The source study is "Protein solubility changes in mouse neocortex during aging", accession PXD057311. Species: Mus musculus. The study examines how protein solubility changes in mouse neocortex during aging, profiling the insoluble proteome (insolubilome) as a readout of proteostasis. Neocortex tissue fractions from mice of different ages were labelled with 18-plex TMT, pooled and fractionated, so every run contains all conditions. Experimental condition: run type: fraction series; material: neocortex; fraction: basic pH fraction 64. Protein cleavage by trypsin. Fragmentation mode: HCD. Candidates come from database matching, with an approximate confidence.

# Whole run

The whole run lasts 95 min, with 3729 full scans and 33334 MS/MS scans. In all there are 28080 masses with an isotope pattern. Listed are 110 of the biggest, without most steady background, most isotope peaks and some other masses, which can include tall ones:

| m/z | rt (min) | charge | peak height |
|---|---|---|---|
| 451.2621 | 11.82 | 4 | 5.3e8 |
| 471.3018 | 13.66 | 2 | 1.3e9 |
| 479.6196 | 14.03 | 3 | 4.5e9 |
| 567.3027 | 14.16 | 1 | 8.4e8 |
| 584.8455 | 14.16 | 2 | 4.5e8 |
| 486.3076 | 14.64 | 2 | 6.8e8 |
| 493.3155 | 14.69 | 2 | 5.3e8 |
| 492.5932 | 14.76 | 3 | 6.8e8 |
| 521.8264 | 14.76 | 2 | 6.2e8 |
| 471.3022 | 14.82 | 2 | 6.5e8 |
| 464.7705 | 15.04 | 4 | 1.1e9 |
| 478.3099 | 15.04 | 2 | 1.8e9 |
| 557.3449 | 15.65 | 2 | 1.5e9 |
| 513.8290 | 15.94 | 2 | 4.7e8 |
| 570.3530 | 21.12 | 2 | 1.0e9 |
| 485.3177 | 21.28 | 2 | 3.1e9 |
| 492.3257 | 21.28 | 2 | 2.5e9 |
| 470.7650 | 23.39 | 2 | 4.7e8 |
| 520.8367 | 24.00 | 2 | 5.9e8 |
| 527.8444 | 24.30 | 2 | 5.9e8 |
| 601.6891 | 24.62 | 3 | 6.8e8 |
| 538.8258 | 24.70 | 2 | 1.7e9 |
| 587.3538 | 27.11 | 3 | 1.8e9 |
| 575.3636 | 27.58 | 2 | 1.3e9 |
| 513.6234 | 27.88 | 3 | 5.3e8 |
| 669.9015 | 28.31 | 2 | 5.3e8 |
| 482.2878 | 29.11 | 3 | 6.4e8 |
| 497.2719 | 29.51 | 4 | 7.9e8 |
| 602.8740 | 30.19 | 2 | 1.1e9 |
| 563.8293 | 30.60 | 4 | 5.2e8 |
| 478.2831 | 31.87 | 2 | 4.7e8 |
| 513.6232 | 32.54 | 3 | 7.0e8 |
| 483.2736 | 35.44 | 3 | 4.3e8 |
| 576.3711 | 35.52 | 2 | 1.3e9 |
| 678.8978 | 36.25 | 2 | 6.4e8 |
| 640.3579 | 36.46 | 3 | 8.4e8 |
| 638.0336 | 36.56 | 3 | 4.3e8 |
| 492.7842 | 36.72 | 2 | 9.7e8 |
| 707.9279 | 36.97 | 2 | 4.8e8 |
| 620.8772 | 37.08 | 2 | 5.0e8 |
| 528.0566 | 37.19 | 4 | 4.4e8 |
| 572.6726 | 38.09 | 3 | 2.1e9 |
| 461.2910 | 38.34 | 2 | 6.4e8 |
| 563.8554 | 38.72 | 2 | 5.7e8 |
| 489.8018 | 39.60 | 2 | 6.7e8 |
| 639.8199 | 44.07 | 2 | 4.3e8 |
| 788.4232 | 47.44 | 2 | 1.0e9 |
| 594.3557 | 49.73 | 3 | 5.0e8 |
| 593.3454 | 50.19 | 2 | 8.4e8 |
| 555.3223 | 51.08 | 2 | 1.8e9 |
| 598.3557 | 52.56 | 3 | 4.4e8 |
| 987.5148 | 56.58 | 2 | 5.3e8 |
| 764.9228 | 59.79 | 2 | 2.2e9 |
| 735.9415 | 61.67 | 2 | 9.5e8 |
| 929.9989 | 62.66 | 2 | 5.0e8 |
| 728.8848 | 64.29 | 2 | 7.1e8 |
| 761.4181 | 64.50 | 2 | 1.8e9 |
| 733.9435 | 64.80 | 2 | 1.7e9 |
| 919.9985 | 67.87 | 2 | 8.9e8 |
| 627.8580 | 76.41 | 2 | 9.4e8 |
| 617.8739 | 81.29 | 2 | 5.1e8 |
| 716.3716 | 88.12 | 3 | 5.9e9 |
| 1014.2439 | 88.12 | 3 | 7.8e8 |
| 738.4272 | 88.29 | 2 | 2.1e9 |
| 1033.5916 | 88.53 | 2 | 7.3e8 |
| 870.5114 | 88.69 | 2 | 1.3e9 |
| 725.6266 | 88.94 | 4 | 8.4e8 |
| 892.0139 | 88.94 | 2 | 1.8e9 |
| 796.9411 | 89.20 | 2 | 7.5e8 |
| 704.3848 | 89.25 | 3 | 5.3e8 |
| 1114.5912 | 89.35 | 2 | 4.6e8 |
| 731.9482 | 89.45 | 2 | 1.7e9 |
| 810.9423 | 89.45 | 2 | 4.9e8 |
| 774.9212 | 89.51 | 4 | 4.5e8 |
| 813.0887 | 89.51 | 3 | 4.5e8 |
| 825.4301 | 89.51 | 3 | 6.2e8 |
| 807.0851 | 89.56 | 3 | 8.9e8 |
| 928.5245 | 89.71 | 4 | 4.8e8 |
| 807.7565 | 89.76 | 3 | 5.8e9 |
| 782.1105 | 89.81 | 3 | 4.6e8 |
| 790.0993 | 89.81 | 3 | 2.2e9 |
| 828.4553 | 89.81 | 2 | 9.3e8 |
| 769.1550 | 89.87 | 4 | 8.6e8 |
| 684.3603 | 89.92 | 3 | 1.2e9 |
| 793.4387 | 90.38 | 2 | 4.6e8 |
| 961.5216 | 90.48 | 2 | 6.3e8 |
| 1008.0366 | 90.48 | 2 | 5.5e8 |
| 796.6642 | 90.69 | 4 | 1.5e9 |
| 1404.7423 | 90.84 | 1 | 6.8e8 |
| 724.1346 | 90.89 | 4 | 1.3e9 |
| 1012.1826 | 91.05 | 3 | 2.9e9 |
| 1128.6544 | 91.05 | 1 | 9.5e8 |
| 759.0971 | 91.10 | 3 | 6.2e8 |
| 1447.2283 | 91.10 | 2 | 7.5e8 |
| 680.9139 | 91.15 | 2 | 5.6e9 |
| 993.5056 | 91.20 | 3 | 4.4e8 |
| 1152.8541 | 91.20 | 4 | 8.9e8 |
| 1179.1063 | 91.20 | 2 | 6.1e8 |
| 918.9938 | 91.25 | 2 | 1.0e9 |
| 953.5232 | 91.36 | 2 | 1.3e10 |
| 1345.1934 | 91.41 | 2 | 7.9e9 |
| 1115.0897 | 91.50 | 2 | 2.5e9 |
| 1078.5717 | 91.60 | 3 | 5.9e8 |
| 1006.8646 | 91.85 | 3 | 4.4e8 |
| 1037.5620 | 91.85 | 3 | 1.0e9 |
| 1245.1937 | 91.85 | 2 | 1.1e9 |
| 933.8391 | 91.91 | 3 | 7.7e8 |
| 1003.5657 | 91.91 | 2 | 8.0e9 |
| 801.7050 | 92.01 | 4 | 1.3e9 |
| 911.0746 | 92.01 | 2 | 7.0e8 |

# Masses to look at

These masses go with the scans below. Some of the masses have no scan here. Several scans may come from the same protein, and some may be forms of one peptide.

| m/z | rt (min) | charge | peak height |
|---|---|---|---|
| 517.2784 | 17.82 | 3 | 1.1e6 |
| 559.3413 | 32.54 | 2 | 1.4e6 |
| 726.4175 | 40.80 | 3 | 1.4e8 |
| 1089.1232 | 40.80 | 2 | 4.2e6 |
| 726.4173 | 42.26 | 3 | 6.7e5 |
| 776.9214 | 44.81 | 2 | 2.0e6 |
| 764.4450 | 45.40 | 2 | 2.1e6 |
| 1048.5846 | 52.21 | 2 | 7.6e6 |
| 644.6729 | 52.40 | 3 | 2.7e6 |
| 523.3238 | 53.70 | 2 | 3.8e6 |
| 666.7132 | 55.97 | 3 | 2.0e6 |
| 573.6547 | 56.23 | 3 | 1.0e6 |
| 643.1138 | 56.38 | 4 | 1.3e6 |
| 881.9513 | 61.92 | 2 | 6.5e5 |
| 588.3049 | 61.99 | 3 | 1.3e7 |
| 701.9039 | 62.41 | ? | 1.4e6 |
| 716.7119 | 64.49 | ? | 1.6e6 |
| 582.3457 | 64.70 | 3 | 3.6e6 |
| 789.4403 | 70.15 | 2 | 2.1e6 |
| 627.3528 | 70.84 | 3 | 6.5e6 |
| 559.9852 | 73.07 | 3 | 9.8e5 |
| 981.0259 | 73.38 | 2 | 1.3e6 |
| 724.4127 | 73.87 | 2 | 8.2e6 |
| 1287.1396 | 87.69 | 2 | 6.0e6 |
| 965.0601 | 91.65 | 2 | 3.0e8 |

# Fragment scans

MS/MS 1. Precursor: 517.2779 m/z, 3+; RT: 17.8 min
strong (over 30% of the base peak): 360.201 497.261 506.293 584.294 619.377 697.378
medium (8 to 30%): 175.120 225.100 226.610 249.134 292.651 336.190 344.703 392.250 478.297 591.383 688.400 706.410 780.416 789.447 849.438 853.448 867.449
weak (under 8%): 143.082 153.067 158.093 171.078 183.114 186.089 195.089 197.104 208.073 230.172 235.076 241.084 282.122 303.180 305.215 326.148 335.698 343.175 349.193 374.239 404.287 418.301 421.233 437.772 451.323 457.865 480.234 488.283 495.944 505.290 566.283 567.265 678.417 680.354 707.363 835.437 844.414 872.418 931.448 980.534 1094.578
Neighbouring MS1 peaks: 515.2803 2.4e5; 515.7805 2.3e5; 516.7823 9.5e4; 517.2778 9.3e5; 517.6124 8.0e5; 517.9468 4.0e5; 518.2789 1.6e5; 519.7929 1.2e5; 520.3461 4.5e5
Proposed sequence: [TMTpro]-SNLSM[Oxidation]ISHGQR - very high
Labelled peaks: {"y1-NH3": 158.093, "y1": 175.120, "int GQ": 186.089, "int HG": 195.089, "int SH-CO": 197.104, "int SH": 225.100, "int SM[Oxidation]": 235.076, "y4++": 249.134, "int SHG": 282.122, "y5++": 292.651, "y2": 303.180, "whole tag": 305.215, "y3-NH3": 343.175, "y6++": 349.193, "y3": 360.201, "b1": 392.250, "a2": 478.297, "y4-NH3": 480.234, "b2-H2O": 488.283, "prec-CH4SO+++": 495.944, "y4": 497.261, "b2": 506.293, "y5-H2O": 566.283, "y5-NH3": 567.265, "y5": 584.294, "a3": 591.383, "b3": 619.377, "a4": 678.417, "y6-NH3": 680.354, "b4-H2O": 688.400, "y6": 697.378, "b4": 706.410, "y7-CH4SO": 780.416, "b5-CH4SO": 789.447, "b5-H2O": 835.437, "y7": 844.414, "b5": 853.448, "y8-CH4SO": 867.449, "y8": 931.448, "y9-CH4SO": 980.534, "y10-CH4SO": 1094.578}

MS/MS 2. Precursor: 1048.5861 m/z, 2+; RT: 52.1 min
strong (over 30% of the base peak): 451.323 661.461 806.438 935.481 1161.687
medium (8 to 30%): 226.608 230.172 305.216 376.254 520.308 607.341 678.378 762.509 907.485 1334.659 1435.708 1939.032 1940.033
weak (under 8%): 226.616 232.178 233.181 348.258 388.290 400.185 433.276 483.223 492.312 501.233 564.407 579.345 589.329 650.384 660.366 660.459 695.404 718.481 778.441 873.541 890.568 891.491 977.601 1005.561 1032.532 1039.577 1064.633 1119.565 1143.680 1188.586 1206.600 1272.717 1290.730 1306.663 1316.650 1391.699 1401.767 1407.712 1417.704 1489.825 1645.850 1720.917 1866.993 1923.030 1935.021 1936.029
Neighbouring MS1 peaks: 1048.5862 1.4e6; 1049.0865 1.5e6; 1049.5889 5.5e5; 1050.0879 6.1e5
Proposed sequence: [TMTpro]-AGSSAQEPSSQTPLK[TMTpro] - very high
Labelled peaks: {"whole tag": 305.216, "a1": 348.258, "b1": 376.254, "int PSSQ": 400.185, "b2": 433.276, "y1": 451.323, "a3": 492.312, "int PSSQT": 501.233, "b3": 520.308, "y2": 564.407, "a4": 579.345, "b4-H2O": 589.329, "b4": 607.341, "a5": 650.384, "b5-H2O": 660.366, "y3": 661.461, "b5": 678.378, "y4": 762.509, "a6": 778.441, "b6": 806.438, "y5-NH3": 873.541, "y5": 890.568, "a7": 907.485, "b7": 935.481, "y6": 977.601, "b8": 1032.532, "prec-H2O++": 1039.577, "y7": 1064.633, "b9": 1119.565, "y8-H2O": 1143.680, "y8": 1161.687, "b10-H2O": 1188.586, "b10": 1206.600, "y9-H2O": 1272.717, "y9": 1290.730, "a11": 1306.663, "b11-H2O": 1316.650, "b11": 1334.659, "y10-NH3": 1401.767, "a12": 1407.712, "b12-H2O": 1417.704, "b12": 1435.708, "y11": 1489.825, "b14": 1645.850, "y14": 1720.917}

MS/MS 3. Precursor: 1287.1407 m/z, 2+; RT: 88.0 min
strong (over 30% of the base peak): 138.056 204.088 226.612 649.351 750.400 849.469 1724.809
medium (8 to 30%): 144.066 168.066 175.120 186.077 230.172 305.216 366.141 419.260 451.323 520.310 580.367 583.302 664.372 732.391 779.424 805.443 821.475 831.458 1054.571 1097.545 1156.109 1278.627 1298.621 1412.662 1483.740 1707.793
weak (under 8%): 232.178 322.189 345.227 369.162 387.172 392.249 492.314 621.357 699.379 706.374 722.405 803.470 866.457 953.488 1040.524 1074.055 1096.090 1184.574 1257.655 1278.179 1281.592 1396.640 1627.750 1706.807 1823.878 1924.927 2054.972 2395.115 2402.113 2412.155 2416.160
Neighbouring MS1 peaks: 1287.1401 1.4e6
Proposed sequence: [TMTpro]-NTETVPSQNNSGSSSPVFNFR - very high
Labelled peaks: {"y1": 175.120, "whole tag": 305.216, "y2": 322.189, "b1": 419.260, "a2": 492.314, "b2": 520.310, "y4": 583.302, "a3": 621.357, "b3": 649.351, "a4": 722.405, "b4-H2O": 732.391, "b4": 750.400, "y6": 779.424, "a5": 821.475, "b5-H2O": 831.458, "b5": 849.469, "y7": 866.457, "y8": 953.488, "y9": 1040.524, "y10": 1097.545, "y11": 1184.574, "b9-H2O": 1257.655, "prec-NH3++": 1278.627, "y12-NH3": 1281.592, "y12": 1298.621, "y13": 1412.662, "y15": 1627.750, "y16-H2O": 1706.807, "y16": 1724.809, "y17": 1823.878, "y18": 1924.927}

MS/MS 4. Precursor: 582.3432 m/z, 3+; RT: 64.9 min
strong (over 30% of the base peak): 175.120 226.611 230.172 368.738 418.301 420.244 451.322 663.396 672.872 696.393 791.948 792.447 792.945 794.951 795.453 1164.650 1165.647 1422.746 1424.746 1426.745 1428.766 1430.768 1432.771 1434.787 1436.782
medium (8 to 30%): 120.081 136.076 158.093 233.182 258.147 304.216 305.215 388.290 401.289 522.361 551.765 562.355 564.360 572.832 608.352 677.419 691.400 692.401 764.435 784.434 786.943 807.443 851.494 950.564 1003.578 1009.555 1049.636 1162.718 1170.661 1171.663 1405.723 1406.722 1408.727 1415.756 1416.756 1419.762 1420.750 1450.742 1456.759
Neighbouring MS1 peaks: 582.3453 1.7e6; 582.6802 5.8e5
Proposed sequence: [TMTpro]-DK[TMTpro]EYAEIIR - very high
Labelled peaks: {"imm. Y": 136.076, "y1-NH3": 158.093, "y1": 175.120, "whole tag": 305.215, "y3": 401.289, "b1": 420.244, "b4++": 572.832, "b5++": 608.352, "y8++": 663.396, "b6++": 672.872, "y6": 764.435}

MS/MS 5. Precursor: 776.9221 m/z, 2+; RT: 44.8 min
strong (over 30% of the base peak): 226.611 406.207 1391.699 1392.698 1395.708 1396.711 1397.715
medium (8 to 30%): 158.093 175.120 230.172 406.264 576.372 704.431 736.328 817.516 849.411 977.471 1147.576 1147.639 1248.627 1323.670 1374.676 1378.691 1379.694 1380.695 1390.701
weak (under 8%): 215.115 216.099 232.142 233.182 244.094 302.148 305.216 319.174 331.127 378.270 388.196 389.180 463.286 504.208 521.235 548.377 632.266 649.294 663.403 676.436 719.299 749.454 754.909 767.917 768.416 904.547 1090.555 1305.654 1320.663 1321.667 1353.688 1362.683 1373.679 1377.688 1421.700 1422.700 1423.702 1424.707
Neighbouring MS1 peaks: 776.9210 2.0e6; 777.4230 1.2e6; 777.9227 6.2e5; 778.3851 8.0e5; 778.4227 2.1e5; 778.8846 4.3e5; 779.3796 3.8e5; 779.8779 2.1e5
Proposed sequence: [TMTpro]-TGLQLSQDSSGR - very high
Labelled peaks: {"y1-NH3": 158.093, "y1": 175.120, "y2-NH3": 215.115, "y2": 232.142, "y3-NH3": 302.148, "whole tag": 305.216, "y3": 319.174, "int SQD": 331.127, "a1": 378.270, "y4-H2O": 388.196, "y4-NH3": 389.180, "y4": 406.207, "b1": 406.264, "b2": 463.286, "y5-NH3": 504.208, "y5": 521.235, "a3": 548.377, "b3": 576.372, "y6-NH3": 632.266, "y6": 649.294, "a4": 676.436, "b4": 704.431, "y7-NH3": 719.299, "y7": 736.328, "prec-H2O++": 767.917, "prec-H2O++ M+1": 768.416, "b5": 817.516, "y8": 849.411, "b6": 904.547, "y9": 977.471, "y10": 1090.555, "y11": 1147.576, "b8": 1147.639}

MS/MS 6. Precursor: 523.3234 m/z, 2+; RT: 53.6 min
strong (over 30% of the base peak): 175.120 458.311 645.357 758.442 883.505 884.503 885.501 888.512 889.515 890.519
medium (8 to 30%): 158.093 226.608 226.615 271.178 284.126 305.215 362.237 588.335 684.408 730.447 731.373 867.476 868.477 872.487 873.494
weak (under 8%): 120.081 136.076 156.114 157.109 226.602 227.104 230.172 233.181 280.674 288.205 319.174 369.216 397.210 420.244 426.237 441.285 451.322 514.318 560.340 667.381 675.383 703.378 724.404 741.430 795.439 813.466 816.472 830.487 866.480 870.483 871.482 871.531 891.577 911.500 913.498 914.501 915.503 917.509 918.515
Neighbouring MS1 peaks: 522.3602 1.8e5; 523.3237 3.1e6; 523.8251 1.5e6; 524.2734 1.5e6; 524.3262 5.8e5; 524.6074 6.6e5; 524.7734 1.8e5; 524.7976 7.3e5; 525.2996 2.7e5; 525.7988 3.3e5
Proposed sequence: [TMTpro]-GPEGLLR - high
Labelled peaks: {"y1-H2O": 157.109, "y1-NH3": 158.093, "y1": 175.120, "y2-NH3": 271.178, "int PEG": 284.126, "y2": 288.205, "whole tag": 305.215, "b1": 362.237, "int PEGL": 397.210, "b2-H2O": 441.285, "y4": 458.311, "prec-H2O++": 514.318, "a3": 560.340, "b3": 588.335, "b4": 645.357, "y6-NH3": 667.381, "y6": 684.408, "a5": 730.447, "b5": 758.442, "b6": 871.531}

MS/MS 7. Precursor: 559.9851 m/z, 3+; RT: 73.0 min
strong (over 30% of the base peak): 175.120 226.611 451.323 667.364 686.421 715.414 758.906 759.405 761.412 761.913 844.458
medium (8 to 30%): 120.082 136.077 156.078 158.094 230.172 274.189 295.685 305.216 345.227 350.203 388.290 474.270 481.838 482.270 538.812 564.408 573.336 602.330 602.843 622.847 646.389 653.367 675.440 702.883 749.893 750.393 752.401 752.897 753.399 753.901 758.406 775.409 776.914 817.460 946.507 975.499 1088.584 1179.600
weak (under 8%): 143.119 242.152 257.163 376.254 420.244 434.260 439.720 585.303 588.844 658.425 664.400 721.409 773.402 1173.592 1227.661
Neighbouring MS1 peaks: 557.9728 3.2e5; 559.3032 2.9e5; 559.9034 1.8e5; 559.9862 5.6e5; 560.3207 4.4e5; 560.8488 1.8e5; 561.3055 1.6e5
Proposed sequence: [TMTpro]-ERLMELQEAVR - very high
Labelled peaks: {"y1-NH3": 158.094, "y1": 175.120, "int LQ": 242.152, "y2-NH3": 257.163, "y2": 274.189, "b2++": 295.685, "whole tag": 305.216, "y3": 345.227, "b1": 434.260, "y4": 474.270, "b5++": 482.270, "b6++": 538.812, "b2-NH3": 573.336, "y5-NH3": 585.303, "y5": 602.330, "b7++": 602.843, "y10++": 622.847, "b8++": 667.364, "b3-NH3": 686.421, "b9++": 702.883, "y6": 715.414, "b4-NH3": 817.460, "y7": 844.458, "b5-NH3": 946.507, "y8": 975.499, "y9": 1088.584, "y10-NH3": 1227.661}

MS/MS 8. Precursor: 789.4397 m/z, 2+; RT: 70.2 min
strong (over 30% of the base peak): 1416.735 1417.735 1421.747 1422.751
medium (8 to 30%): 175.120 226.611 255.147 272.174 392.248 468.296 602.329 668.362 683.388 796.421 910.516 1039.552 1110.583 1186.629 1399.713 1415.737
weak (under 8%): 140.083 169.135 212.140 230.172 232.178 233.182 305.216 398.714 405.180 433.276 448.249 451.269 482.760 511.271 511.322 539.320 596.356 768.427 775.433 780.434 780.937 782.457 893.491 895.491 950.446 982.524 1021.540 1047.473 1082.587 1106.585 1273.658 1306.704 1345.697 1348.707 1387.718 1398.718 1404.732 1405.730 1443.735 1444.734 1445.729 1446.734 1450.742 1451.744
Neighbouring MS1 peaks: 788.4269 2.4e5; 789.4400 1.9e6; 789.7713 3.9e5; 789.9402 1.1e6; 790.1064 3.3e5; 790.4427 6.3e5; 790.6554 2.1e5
Proposed sequence: [TMTpro]-SFEQVSGAPVPR - very high
Labelled peaks: {"y1": 175.120, "y2-NH3": 255.147, "y2": 272.174, "whole tag": 305.216, "b1": 392.248, "int FEQ": 405.180, "y4-NH3": 451.269, "y4": 468.296, "a2": 511.322, "b2": 539.320, "y6": 596.356, "b3": 668.362, "y7": 683.388, "a4": 768.427, "prec-H2O++": 780.434, "prec-H2O++ M+1": 780.937, "y8": 782.457, "b4": 796.421, "y9-NH3": 893.491, "b5": 895.491, "y9": 910.516, "b6": 982.524, "b7-H2O": 1021.540, "b7": 1039.552, "a8": 1082.587, "b8": 1110.583, "y11": 1186.629, "b10": 1306.704}

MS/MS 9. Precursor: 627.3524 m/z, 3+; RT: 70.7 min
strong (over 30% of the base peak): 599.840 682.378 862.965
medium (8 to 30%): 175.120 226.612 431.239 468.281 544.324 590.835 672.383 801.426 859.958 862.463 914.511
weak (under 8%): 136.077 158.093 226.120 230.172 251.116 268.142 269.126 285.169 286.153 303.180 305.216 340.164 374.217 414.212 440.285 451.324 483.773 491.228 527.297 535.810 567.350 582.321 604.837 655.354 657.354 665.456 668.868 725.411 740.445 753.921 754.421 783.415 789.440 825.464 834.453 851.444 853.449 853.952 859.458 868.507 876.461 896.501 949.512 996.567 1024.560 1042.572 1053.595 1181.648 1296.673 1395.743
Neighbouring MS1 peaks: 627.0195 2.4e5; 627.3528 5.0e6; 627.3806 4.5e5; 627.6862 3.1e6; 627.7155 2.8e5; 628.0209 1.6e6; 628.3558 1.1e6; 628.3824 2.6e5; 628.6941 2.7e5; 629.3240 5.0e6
Proposed sequence: [TMTpro]-YVDQRLEQLGAQR - very high
Labelled peaks: {"imm. Y": 136.077, "y1-NH3": 158.093, "y1": 175.120, "y2-H2O": 285.169, "y2-NH3": 286.153, "y2": 303.180, "whole tag": 305.216, "y3": 374.217, "y4-NH3": 414.212, "y4": 431.239, "a1": 440.285, "b1": 468.281, "b5++": 483.773, "y5-NH3": 527.297, "y9++": 535.810, "y5": 544.324, "b2": 567.350, "y10-H2O++": 590.835, "y10++": 599.840, "b7++": 604.837, "y6-NH3": 655.354, "y11++": 657.354, "b8++": 668.868, "y6": 672.383, "b3": 682.378, "b9++": 725.411, "b10++": 753.921, "b10++ M+1": 754.421, "y7-H2O": 783.415, "b11++": 789.440, "y7": 801.426, "y8-H2O": 896.501, "y8": 914.511, "b5-NH3": 949.512, "y9-NH3": 1053.595, "y10-NH3": 1181.648, "y11-NH3": 1296.673, "y12-NH3": 1395.743}

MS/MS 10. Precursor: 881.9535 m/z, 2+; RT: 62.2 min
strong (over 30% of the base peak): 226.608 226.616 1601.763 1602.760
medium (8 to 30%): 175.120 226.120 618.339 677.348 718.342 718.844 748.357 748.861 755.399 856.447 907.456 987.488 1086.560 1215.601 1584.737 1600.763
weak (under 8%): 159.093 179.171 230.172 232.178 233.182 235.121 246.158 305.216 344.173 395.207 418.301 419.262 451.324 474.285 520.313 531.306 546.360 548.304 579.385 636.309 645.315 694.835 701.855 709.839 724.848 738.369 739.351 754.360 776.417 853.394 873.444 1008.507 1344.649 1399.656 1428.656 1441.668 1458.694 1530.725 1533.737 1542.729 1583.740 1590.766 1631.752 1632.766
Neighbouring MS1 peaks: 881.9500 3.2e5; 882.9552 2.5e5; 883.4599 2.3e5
Proposed sequence: [TMTpro]-NEEVMTHSGLWR - very high
Labelled peaks: {"imm. W": 159.093, "y1": 175.120, "whole tag": 305.216, "y2-NH3": 344.173, "int HSGL": 395.207, "b1": 419.262, "y3": 474.285, "a2": 520.313, "y4": 531.306, "b2": 548.304, "y5": 618.339, "b9-H2O++": 636.309, "b9++": 645.315, "b3": 677.348, "b10++": 701.855, "y6-NH3": 738.369, "y6": 755.399, "b4": 776.417, "y7": 856.447, "prec-NH3++": 873.444, "b5": 907.456, "y8": 987.488, "b6": 1008.507, "y9": 1086.560, "y10": 1215.601, "y11": 1344.649}

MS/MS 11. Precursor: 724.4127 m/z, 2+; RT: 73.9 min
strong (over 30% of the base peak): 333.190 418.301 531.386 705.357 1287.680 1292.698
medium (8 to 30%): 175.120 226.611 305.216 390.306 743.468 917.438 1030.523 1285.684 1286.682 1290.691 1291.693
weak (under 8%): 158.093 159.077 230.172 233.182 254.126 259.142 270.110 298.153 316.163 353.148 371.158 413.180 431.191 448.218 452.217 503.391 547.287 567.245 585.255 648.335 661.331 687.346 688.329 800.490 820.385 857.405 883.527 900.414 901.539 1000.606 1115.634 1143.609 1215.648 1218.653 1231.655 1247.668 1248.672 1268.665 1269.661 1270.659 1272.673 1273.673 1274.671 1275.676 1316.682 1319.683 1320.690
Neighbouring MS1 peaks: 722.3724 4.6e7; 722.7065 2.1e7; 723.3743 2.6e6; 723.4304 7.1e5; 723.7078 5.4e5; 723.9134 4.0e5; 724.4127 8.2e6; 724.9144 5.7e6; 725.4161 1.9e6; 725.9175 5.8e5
Proposed sequence: [TMTpro]-ILPDGTVDGTR - very high
Labelled peaks: {"y1-NH3": 158.093, "int GT": 159.077, "y1": 175.120, "y2-NH3": 259.142, "int PDG": 270.110, "whole tag": 305.216, "y3-NH3": 316.163, "y3": 333.190, "int PDGT": 371.158, "a1": 390.306, "b1": 418.301, "y4-NH3": 431.191, "y4": 448.218, "a2": 503.391, "b2": 531.386, "y5": 547.287, "int PDGTVD": 585.255, "y6": 648.335, "y7-H2O": 687.346, "y7-NH3": 688.329, "y7": 705.357, "b4": 743.468, "b5": 800.490, "y8": 820.385, "b6-H2O": 883.527, "y9-NH3": 900.414, "b6": 901.539, "y9": 917.438, "b7": 1000.606, "y10": 1030.523, "b8": 1115.634}

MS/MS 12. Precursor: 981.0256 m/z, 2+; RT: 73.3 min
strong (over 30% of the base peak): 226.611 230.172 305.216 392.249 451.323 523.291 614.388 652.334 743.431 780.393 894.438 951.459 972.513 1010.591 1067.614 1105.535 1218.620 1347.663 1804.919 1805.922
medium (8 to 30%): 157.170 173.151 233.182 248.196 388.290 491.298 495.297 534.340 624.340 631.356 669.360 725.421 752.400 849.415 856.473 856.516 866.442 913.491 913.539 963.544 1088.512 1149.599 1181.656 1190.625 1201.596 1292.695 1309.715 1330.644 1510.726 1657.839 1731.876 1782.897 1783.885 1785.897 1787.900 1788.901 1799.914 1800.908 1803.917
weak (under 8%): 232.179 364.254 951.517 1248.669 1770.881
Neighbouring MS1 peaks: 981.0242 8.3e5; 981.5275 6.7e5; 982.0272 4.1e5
Proposed sequence: [TMTpro]-SMEQNGPGLEYK[TMTpro] - very high
Labelled peaks: {"whole tag": 305.216, "a1": 364.254, "b1": 392.249, "y1": 451.323, "a2": 495.297, "b2": 523.291, "y2": 614.388, "a3": 624.340, "b3": 652.334, "y3-H2O": 725.421, "y3": 743.431, "a4": 752.400, "b4": 780.393, "y4": 856.516, "a5": 866.442, "b5": 894.438, "y5": 913.539, "b6": 951.459, "prec-NH3++": 972.513, "y6": 1010.591, "y7": 1067.614, "b8-NH3": 1088.512, "b8": 1105.535, "y8": 1181.656, "a9": 1190.625, "b9-NH3": 1201.596, "b9": 1218.620, "y9-NH3": 1292.695, "y9": 1309.715, "b10-NH3": 1330.644, "b10": 1347.663, "b11": 1510.726}

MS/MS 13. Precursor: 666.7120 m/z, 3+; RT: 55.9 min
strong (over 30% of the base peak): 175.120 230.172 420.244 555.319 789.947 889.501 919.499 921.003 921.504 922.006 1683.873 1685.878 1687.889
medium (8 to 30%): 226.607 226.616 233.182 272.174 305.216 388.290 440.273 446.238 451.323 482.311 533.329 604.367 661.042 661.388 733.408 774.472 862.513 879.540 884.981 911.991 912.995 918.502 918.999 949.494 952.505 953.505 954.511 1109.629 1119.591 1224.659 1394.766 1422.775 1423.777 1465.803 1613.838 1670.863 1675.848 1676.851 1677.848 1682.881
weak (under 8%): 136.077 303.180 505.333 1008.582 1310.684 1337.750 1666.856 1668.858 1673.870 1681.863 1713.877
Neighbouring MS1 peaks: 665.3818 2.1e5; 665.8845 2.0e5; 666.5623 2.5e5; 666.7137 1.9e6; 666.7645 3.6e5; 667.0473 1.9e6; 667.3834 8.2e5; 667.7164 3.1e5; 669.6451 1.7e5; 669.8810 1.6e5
Proposed sequence: [TMTpro]-DIAGLDTEGSK[TMTpro]QR - very high
Labelled peaks: {"y1": 175.120, "y2": 303.180, "whole tag": 305.216, "b1": 420.244, "y5++": 440.273, "a2": 505.333, "b2": 533.329, "y7++": 555.319, "b3": 604.367, "prec-NH3+++": 661.042, "b4": 661.388, "y11++": 733.408, "b5": 774.472, "y12++": 789.947, "y5-NH3": 862.513, "y5": 879.540, "b6": 889.501, "y6": 1008.582, "y7": 1109.629, "b8": 1119.591, "y8": 1224.659, "y9": 1337.750, "y10": 1394.766, "y11": 1465.803}

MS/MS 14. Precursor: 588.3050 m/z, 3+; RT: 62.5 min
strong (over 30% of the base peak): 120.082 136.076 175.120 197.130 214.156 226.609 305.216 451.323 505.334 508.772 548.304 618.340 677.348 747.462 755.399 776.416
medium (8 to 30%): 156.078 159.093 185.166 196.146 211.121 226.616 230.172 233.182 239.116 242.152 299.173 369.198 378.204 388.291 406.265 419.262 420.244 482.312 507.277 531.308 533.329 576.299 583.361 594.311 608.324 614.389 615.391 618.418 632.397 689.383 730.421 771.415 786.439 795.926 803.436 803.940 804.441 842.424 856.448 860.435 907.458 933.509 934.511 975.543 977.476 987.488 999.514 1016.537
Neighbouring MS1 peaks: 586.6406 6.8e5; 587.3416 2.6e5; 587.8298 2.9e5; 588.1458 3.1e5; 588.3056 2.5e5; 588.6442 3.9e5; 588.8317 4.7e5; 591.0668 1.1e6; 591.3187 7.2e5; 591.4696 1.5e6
Same neutral mass as scan 10, in a different charge state and at about the same time. The peaks in common include that scan's b4, b5, y1, y4, y5, y6, y7 and y8.
Proposed sequence: [TMTpro]-NEEVMTHSGLWR - very high
Labelled peaks: {"imm. W": 159.093, "y1": 175.120, "whole tag": 305.216, "y6-H2O++": 369.198, "y6++": 378.204, "b1": 419.262, "y4": 531.308, "b2": 548.304, "y5": 618.340, "b3": 677.348, "y6": 755.399, "b4": 776.416, "y7": 856.448, "b5": 907.458, "y8": 987.488}

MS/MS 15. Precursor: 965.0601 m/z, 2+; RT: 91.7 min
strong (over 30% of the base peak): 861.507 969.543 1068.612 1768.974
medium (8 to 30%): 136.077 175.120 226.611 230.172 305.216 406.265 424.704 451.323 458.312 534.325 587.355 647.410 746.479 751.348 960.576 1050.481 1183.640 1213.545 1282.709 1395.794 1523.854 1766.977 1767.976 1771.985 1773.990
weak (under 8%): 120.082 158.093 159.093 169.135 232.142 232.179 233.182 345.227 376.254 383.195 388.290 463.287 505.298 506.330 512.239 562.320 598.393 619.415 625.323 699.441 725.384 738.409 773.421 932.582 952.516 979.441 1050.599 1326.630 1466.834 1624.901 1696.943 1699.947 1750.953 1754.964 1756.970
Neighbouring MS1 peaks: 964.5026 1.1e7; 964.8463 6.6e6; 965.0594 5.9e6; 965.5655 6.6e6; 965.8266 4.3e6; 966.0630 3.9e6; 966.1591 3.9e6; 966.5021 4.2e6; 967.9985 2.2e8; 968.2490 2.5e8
Proposed sequence: [TMTpro]-TGAIVDVPVGEELLGR - very high
Labelled peaks: {"y1-NH3": 158.093, "y1": 175.120, "y2": 232.142, "whole tag": 305.216, "y3": 345.227, "int PVGE": 383.195, "b1": 406.265, "y4": 458.312, "b2": 463.287, "a3": 506.330, "int PVGEE": 512.239, "b3": 534.325, "y5": 587.355, "a4": 619.415, "int PVGEEL": 625.323, "b4": 647.410, "b5": 746.479, "y7": 773.421, "b6": 861.507, "a7": 932.582, "y9-NH3": 952.516, "b7": 960.576, "y9": 969.543, "y10-H2O": 1050.599, "y10": 1068.612, "y11": 1183.640, "y12": 1282.709, "y13": 1395.794, "y14": 1466.834, "y15": 1523.854}

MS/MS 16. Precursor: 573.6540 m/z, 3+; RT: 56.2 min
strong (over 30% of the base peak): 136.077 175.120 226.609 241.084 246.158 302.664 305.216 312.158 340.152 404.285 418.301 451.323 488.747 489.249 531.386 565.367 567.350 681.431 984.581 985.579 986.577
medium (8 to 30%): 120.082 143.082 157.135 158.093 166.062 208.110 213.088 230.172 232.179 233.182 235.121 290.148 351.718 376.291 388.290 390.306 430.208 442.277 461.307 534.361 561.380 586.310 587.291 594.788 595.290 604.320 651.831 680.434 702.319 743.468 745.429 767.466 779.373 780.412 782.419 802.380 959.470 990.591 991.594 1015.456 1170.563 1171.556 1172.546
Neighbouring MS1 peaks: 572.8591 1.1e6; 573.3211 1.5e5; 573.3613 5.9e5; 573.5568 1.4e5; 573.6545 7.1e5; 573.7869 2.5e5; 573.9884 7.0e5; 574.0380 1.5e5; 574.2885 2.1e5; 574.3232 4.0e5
Against scan 11, the neutral mass is about 271.13 Da heavier. The peaks in common include scan 11's b1, b2, b4 and y1. Moved by the same mass: scan 11's y3 to 604.320 (y5 here).
Proposed sequence: [TMTpro]-ILPDGTVDGTRDR - very high
Labelled peaks: {"y1-NH3": 158.093, "y1": 175.120, "y2": 290.148, "y5++": 302.664, "whole tag": 305.216, "a1": 390.306, "b1": 418.301, "int DGTR": 430.208, "y9++": 488.747, "y9++ M+1": 489.249, "b2": 531.386, "y5-H2O": 586.310, "y5-NH3": 587.291, "y11++": 594.788, "y5": 604.320, "y6-NH3": 702.319, "b4": 743.468, "y11-H2O": 1170.563}

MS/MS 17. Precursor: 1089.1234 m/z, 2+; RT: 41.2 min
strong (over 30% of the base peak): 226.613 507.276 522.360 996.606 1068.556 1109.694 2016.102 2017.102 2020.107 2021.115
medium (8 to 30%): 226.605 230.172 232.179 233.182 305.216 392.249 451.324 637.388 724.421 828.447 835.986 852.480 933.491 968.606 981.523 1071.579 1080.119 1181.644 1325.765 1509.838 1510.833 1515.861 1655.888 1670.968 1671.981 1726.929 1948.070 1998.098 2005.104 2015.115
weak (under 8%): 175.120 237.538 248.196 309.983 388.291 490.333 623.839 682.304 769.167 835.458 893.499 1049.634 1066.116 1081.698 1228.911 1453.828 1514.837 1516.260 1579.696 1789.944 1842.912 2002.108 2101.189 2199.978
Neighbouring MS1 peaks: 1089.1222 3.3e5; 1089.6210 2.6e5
Proposed sequence: [TMTpro]-SDGK[TMTpro]ISEQSDAK[TMTpro] - very high
Labelled peaks: {"whole tag": 305.216, "b1": 392.249, "y1": 451.324, "b2": 507.276, "y2": 522.360, "y3": 637.388, "y4": 724.421, "b10++": 828.447, "y5-NH3": 835.458, "y10++": 835.986, "y5": 852.480, "y11++": 893.499, "a4": 968.606, "y6": 981.523, "b4": 996.606, "y7": 1068.556, "prec-H2O++": 1080.119, "a5": 1081.698, "b5": 1109.694, "y8": 1181.644, "b7": 1325.765, "b8": 1453.828, "b10": 1655.888, "y10": 1670.968, "y10 M+1": 1671.981, "b11": 1726.929}

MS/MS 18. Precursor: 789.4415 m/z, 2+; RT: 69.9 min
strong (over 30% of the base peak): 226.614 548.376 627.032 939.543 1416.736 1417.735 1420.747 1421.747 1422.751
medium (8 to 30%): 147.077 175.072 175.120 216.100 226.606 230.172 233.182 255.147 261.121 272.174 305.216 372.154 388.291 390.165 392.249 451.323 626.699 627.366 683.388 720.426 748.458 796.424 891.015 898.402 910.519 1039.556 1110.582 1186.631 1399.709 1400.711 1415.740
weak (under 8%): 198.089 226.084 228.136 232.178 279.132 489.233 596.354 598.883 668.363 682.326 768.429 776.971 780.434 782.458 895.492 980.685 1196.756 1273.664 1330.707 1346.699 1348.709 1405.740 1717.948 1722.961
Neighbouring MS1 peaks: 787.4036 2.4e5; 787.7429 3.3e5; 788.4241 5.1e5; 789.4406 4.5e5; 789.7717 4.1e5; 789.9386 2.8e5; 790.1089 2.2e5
Same precursor as scan 8 and at about the same time. The peaks in common include that scan's b8, y1, y2, y6, y7, y8, y9 and y11.
Proposed sequence: [TMTpro]-SFEQVSGAPVPR - very high
Labelled peaks: {"y1": 175.120, "y2-NH3": 255.147, "y2": 272.174, "whole tag": 305.216, "b1": 392.249, "y6": 596.354, "b3": 668.363, "y7": 683.388, "a4": 768.429, "prec-H2O++": 780.434, "y8": 782.458, "b4": 796.424, "b5": 895.492, "y9": 910.519, "b7": 1039.556, "b8": 1110.582, "y11": 1186.631}

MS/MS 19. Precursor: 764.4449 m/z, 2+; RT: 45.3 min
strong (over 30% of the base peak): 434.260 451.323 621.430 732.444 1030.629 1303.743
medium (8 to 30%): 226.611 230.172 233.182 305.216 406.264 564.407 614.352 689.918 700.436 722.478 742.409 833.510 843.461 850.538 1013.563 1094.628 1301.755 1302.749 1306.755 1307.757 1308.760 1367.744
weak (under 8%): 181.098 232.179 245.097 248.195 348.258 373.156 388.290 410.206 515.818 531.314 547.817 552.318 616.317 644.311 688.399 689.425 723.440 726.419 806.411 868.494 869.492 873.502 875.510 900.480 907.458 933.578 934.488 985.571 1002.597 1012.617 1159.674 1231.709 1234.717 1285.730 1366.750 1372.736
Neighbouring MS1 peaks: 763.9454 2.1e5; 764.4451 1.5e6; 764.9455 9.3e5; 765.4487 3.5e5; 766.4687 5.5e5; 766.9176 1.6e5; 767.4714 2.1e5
Proposed sequence: [TMTpro]-EPM[Oxidation]QTGIK[TMTpro] - moderate; [TMTpro]-EPM[Oxidation]QTGLK[TMTpro] - very low
Mass alone cannot separate the I and L versions.
Labelled peaks (top candidate): {"whole tag": 305.216, "int PM[Oxidation]Q": 373.156, "a1": 406.264, "b1": 434.260, "y1": 451.323, "y7-CH4SO++": 515.818, "b2": 531.314, "y7++": 547.817, "y2": 564.407, "b3-CH4SO": 614.352, "y3": 621.430, "int PM[Oxidation]QTGI": 644.311, "y4": 722.478, "prec-CH4SO++": 732.444, "b4-CH4SO": 742.409, "b4": 806.411, "y5-NH3": 833.510, "b5-CH4SO": 843.461, "y5": 850.538, "b6-CH4SO": 900.480, "b5": 907.458, "y6-CH4SO": 933.578, "b7-CH4SO": 1013.563, "y7-CH4SO": 1030.629, "y7": 1094.628}

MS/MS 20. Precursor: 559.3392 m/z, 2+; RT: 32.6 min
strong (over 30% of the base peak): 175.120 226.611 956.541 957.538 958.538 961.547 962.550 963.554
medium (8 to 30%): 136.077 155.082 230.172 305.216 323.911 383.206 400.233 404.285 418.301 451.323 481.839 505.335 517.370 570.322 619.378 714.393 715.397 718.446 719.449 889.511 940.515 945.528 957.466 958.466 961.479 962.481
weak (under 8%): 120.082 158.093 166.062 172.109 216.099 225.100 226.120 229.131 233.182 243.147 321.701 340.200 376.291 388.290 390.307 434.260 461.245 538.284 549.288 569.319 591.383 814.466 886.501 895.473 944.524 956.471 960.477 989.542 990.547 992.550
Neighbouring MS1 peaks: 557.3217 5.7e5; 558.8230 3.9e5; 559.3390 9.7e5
Proposed sequence: [TMTpro]-VSGAVPGAR - high
Labelled peaks: {"y1-NH3": 158.093, "y1": 175.120, "y2-NH3": 229.131, "whole tag": 305.216, "a1": 376.291, "y4-NH3": 383.206, "y4": 400.233, "b1": 404.285, "a4": 591.383, "b4": 619.378, "y8": 714.393, "b5": 718.446}

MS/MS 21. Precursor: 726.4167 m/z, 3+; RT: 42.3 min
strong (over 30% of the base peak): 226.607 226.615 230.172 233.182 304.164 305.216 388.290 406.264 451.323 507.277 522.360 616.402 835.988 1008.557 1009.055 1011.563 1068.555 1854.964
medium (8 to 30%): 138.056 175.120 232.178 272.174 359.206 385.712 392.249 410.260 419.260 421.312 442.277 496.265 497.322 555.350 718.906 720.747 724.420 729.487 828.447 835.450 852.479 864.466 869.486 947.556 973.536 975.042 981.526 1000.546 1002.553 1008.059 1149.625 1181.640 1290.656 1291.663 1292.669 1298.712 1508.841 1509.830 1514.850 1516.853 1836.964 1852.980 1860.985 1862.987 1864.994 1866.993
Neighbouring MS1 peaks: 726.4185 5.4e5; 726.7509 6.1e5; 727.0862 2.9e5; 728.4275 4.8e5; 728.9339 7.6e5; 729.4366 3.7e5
The same neutral mass as scan 17, at another charge. The peaks in common include scan 17's y1, y2, y4, y5, y6, y7, y8 and y10++.
Proposed sequence: [TMTpro]-SDGK[TMTpro]ISEQSDAK[TMTpro] - very high
Labelled peaks: {"whole tag": 305.216, "b1": 392.249, "y1": 451.323, "b2": 507.277, "y2": 522.360, "b5++": 555.350, "b8-NH3++": 718.906, "prec-NH3+++": 720.747, "y4": 724.420, "b10++": 828.447, "y5-NH3": 835.450, "y10++": 835.988, "y5": 852.479, "y6": 981.526, "y7": 1068.555, "y8": 1181.640}

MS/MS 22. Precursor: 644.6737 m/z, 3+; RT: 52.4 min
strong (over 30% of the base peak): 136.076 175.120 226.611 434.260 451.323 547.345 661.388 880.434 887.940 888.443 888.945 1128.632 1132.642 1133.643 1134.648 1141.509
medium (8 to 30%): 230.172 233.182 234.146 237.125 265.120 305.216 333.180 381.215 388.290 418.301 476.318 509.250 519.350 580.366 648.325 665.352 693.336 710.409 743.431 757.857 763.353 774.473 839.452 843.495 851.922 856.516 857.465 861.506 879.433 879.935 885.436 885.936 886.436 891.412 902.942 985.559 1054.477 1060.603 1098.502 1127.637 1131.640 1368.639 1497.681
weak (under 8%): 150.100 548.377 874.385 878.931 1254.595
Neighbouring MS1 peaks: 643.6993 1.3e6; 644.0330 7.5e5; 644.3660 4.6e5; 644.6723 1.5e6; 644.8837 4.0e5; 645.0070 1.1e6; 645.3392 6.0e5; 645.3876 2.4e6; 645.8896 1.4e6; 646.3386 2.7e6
Proposed sequence: [TMTpro]-IENISYQDRGNYR - very high
Labelled peaks: {"imm. Y": 136.076, "y1": 175.120, "whole tag": 305.216, "y5++": 333.180, "b1": 418.301, "y4": 509.250, "a2": 519.350, "b2": 547.345, "y5-NH3": 648.325, "b3": 661.388, "y5": 665.352, "y11++": 693.336, "y12++": 757.857, "y6-NH3": 763.353, "b4": 774.473, "b5-H2O": 843.495, "b5": 861.506, "y7-NH3": 891.412, "y8-NH3": 1054.477, "y9-NH3": 1141.509, "y10-NH3": 1254.595, "y11-NH3": 1368.639, "y12-NH3": 1497.681}

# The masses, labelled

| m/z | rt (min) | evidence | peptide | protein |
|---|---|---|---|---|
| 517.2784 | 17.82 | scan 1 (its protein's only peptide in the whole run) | [TMTpro]-SNLSM[Oxidation]ISHGQR | Strada (rests on one peptide) |
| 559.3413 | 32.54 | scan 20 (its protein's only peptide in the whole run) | [TMTpro]-VSGAVPGAR | Klhdc3 (rests on one peptide) |
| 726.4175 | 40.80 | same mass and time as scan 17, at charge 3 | [TMTpro]-SDGK[TMTpro]ISEQSDAK[TMTpro] | Atp5f1a |
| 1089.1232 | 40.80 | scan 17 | [TMTpro]-SDGK[TMTpro]ISEQSDAK[TMTpro] | Atp5f1a |
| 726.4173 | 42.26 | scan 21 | [TMTpro]-SDGK[TMTpro]ISEQSDAK[TMTpro] | Atp5f1a |
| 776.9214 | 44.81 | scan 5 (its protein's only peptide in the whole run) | [TMTpro]-TGLQLSQDSSGR | Pltp (rests on one peptide) |
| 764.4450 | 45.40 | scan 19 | [TMTpro]-EPM[Oxidation]QTGIK[TMTpro] (I or L uncertain) | Atp5f1a |
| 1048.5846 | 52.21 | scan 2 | [TMTpro]-AGSSAQEPSSQTPLK[TMTpro] | Spag9 |
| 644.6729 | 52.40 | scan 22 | [TMTpro]-IENISYQDRGNYR | Chl1 |
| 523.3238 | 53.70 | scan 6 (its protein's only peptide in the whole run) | [TMTpro]-GPEGLLR | Clec2l (rests on one peptide) |
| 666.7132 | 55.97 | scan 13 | [TMTpro]-DIAGLDTEGSK[TMTpro]QR | Spag9 |
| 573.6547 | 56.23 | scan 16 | [TMTpro]-ILPDGTVDGTRDR | Fgf1 |
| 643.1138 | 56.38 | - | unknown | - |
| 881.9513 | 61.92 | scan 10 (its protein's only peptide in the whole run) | [TMTpro]-NEEVMTHSGLWR | Cacng2 (or a close relative) (rests on one peptide) |
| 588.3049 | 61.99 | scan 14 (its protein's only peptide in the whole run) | [TMTpro]-NEEVMTHSGLWR | Cacng2 (or a close relative) (rests on one peptide) |
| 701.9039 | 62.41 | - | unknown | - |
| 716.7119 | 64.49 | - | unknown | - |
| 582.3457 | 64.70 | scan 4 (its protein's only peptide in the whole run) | [TMTpro]-DK[TMTpro]EYAEIIR | Ube2r2 (rests on one peptide) |
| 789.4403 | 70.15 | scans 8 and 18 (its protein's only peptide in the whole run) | [TMTpro]-SFEQVSGAPVPR | Hycc1 (rests on one peptide) |
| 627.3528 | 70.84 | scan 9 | [TMTpro]-YVDQRLEQLGAQR | Por |
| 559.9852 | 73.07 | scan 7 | [TMTpro]-ERLMELQEAVR | Spag9 (or a close relative) |
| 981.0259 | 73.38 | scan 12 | [TMTpro]-SMEQNGPGLEYK[TMTpro] | Chl1 |
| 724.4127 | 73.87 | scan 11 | [TMTpro]-ILPDGTVDGTR | Fgf1 |
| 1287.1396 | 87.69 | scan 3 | [TMTpro]-NTETVPSQNNSGSSSPVFNFR | Camsap3 |
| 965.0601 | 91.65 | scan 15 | [TMTpro]-TGAIVDVPVGEELLGR | Atp5f1a |

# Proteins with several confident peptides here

- Scans 2, 7 and 13: 3 peptides of C-Jun-amino-terminal kinase-interacting protein 4 (Spag9, Q58A65). These scans cover residues 520-530, 715-727 and 1253-1267 of its 1321 residues. 1 of the peptides could also come from a close relative.
- Scans 11 and 16: 2 peptides of Fibroblast growth factor 1 (Fgf1, P61148). These scans cover residues 40-52 of its 155 residues.
- Scans 12 and 22: 2 peptides of Neural cell adhesion molecule L1-like protein (Chl1, P70232). These scans cover residues 297-309 and 737-748 of its 1209 residues.
- Scans 15, 17, 19 and 21: 3 peptides of ATP synthase F(1) complex subunit alpha, mitochondrial (Atp5f1a, Q03265). These scans cover residues 134-149, 187-194 and 528-539 of its 553 residues.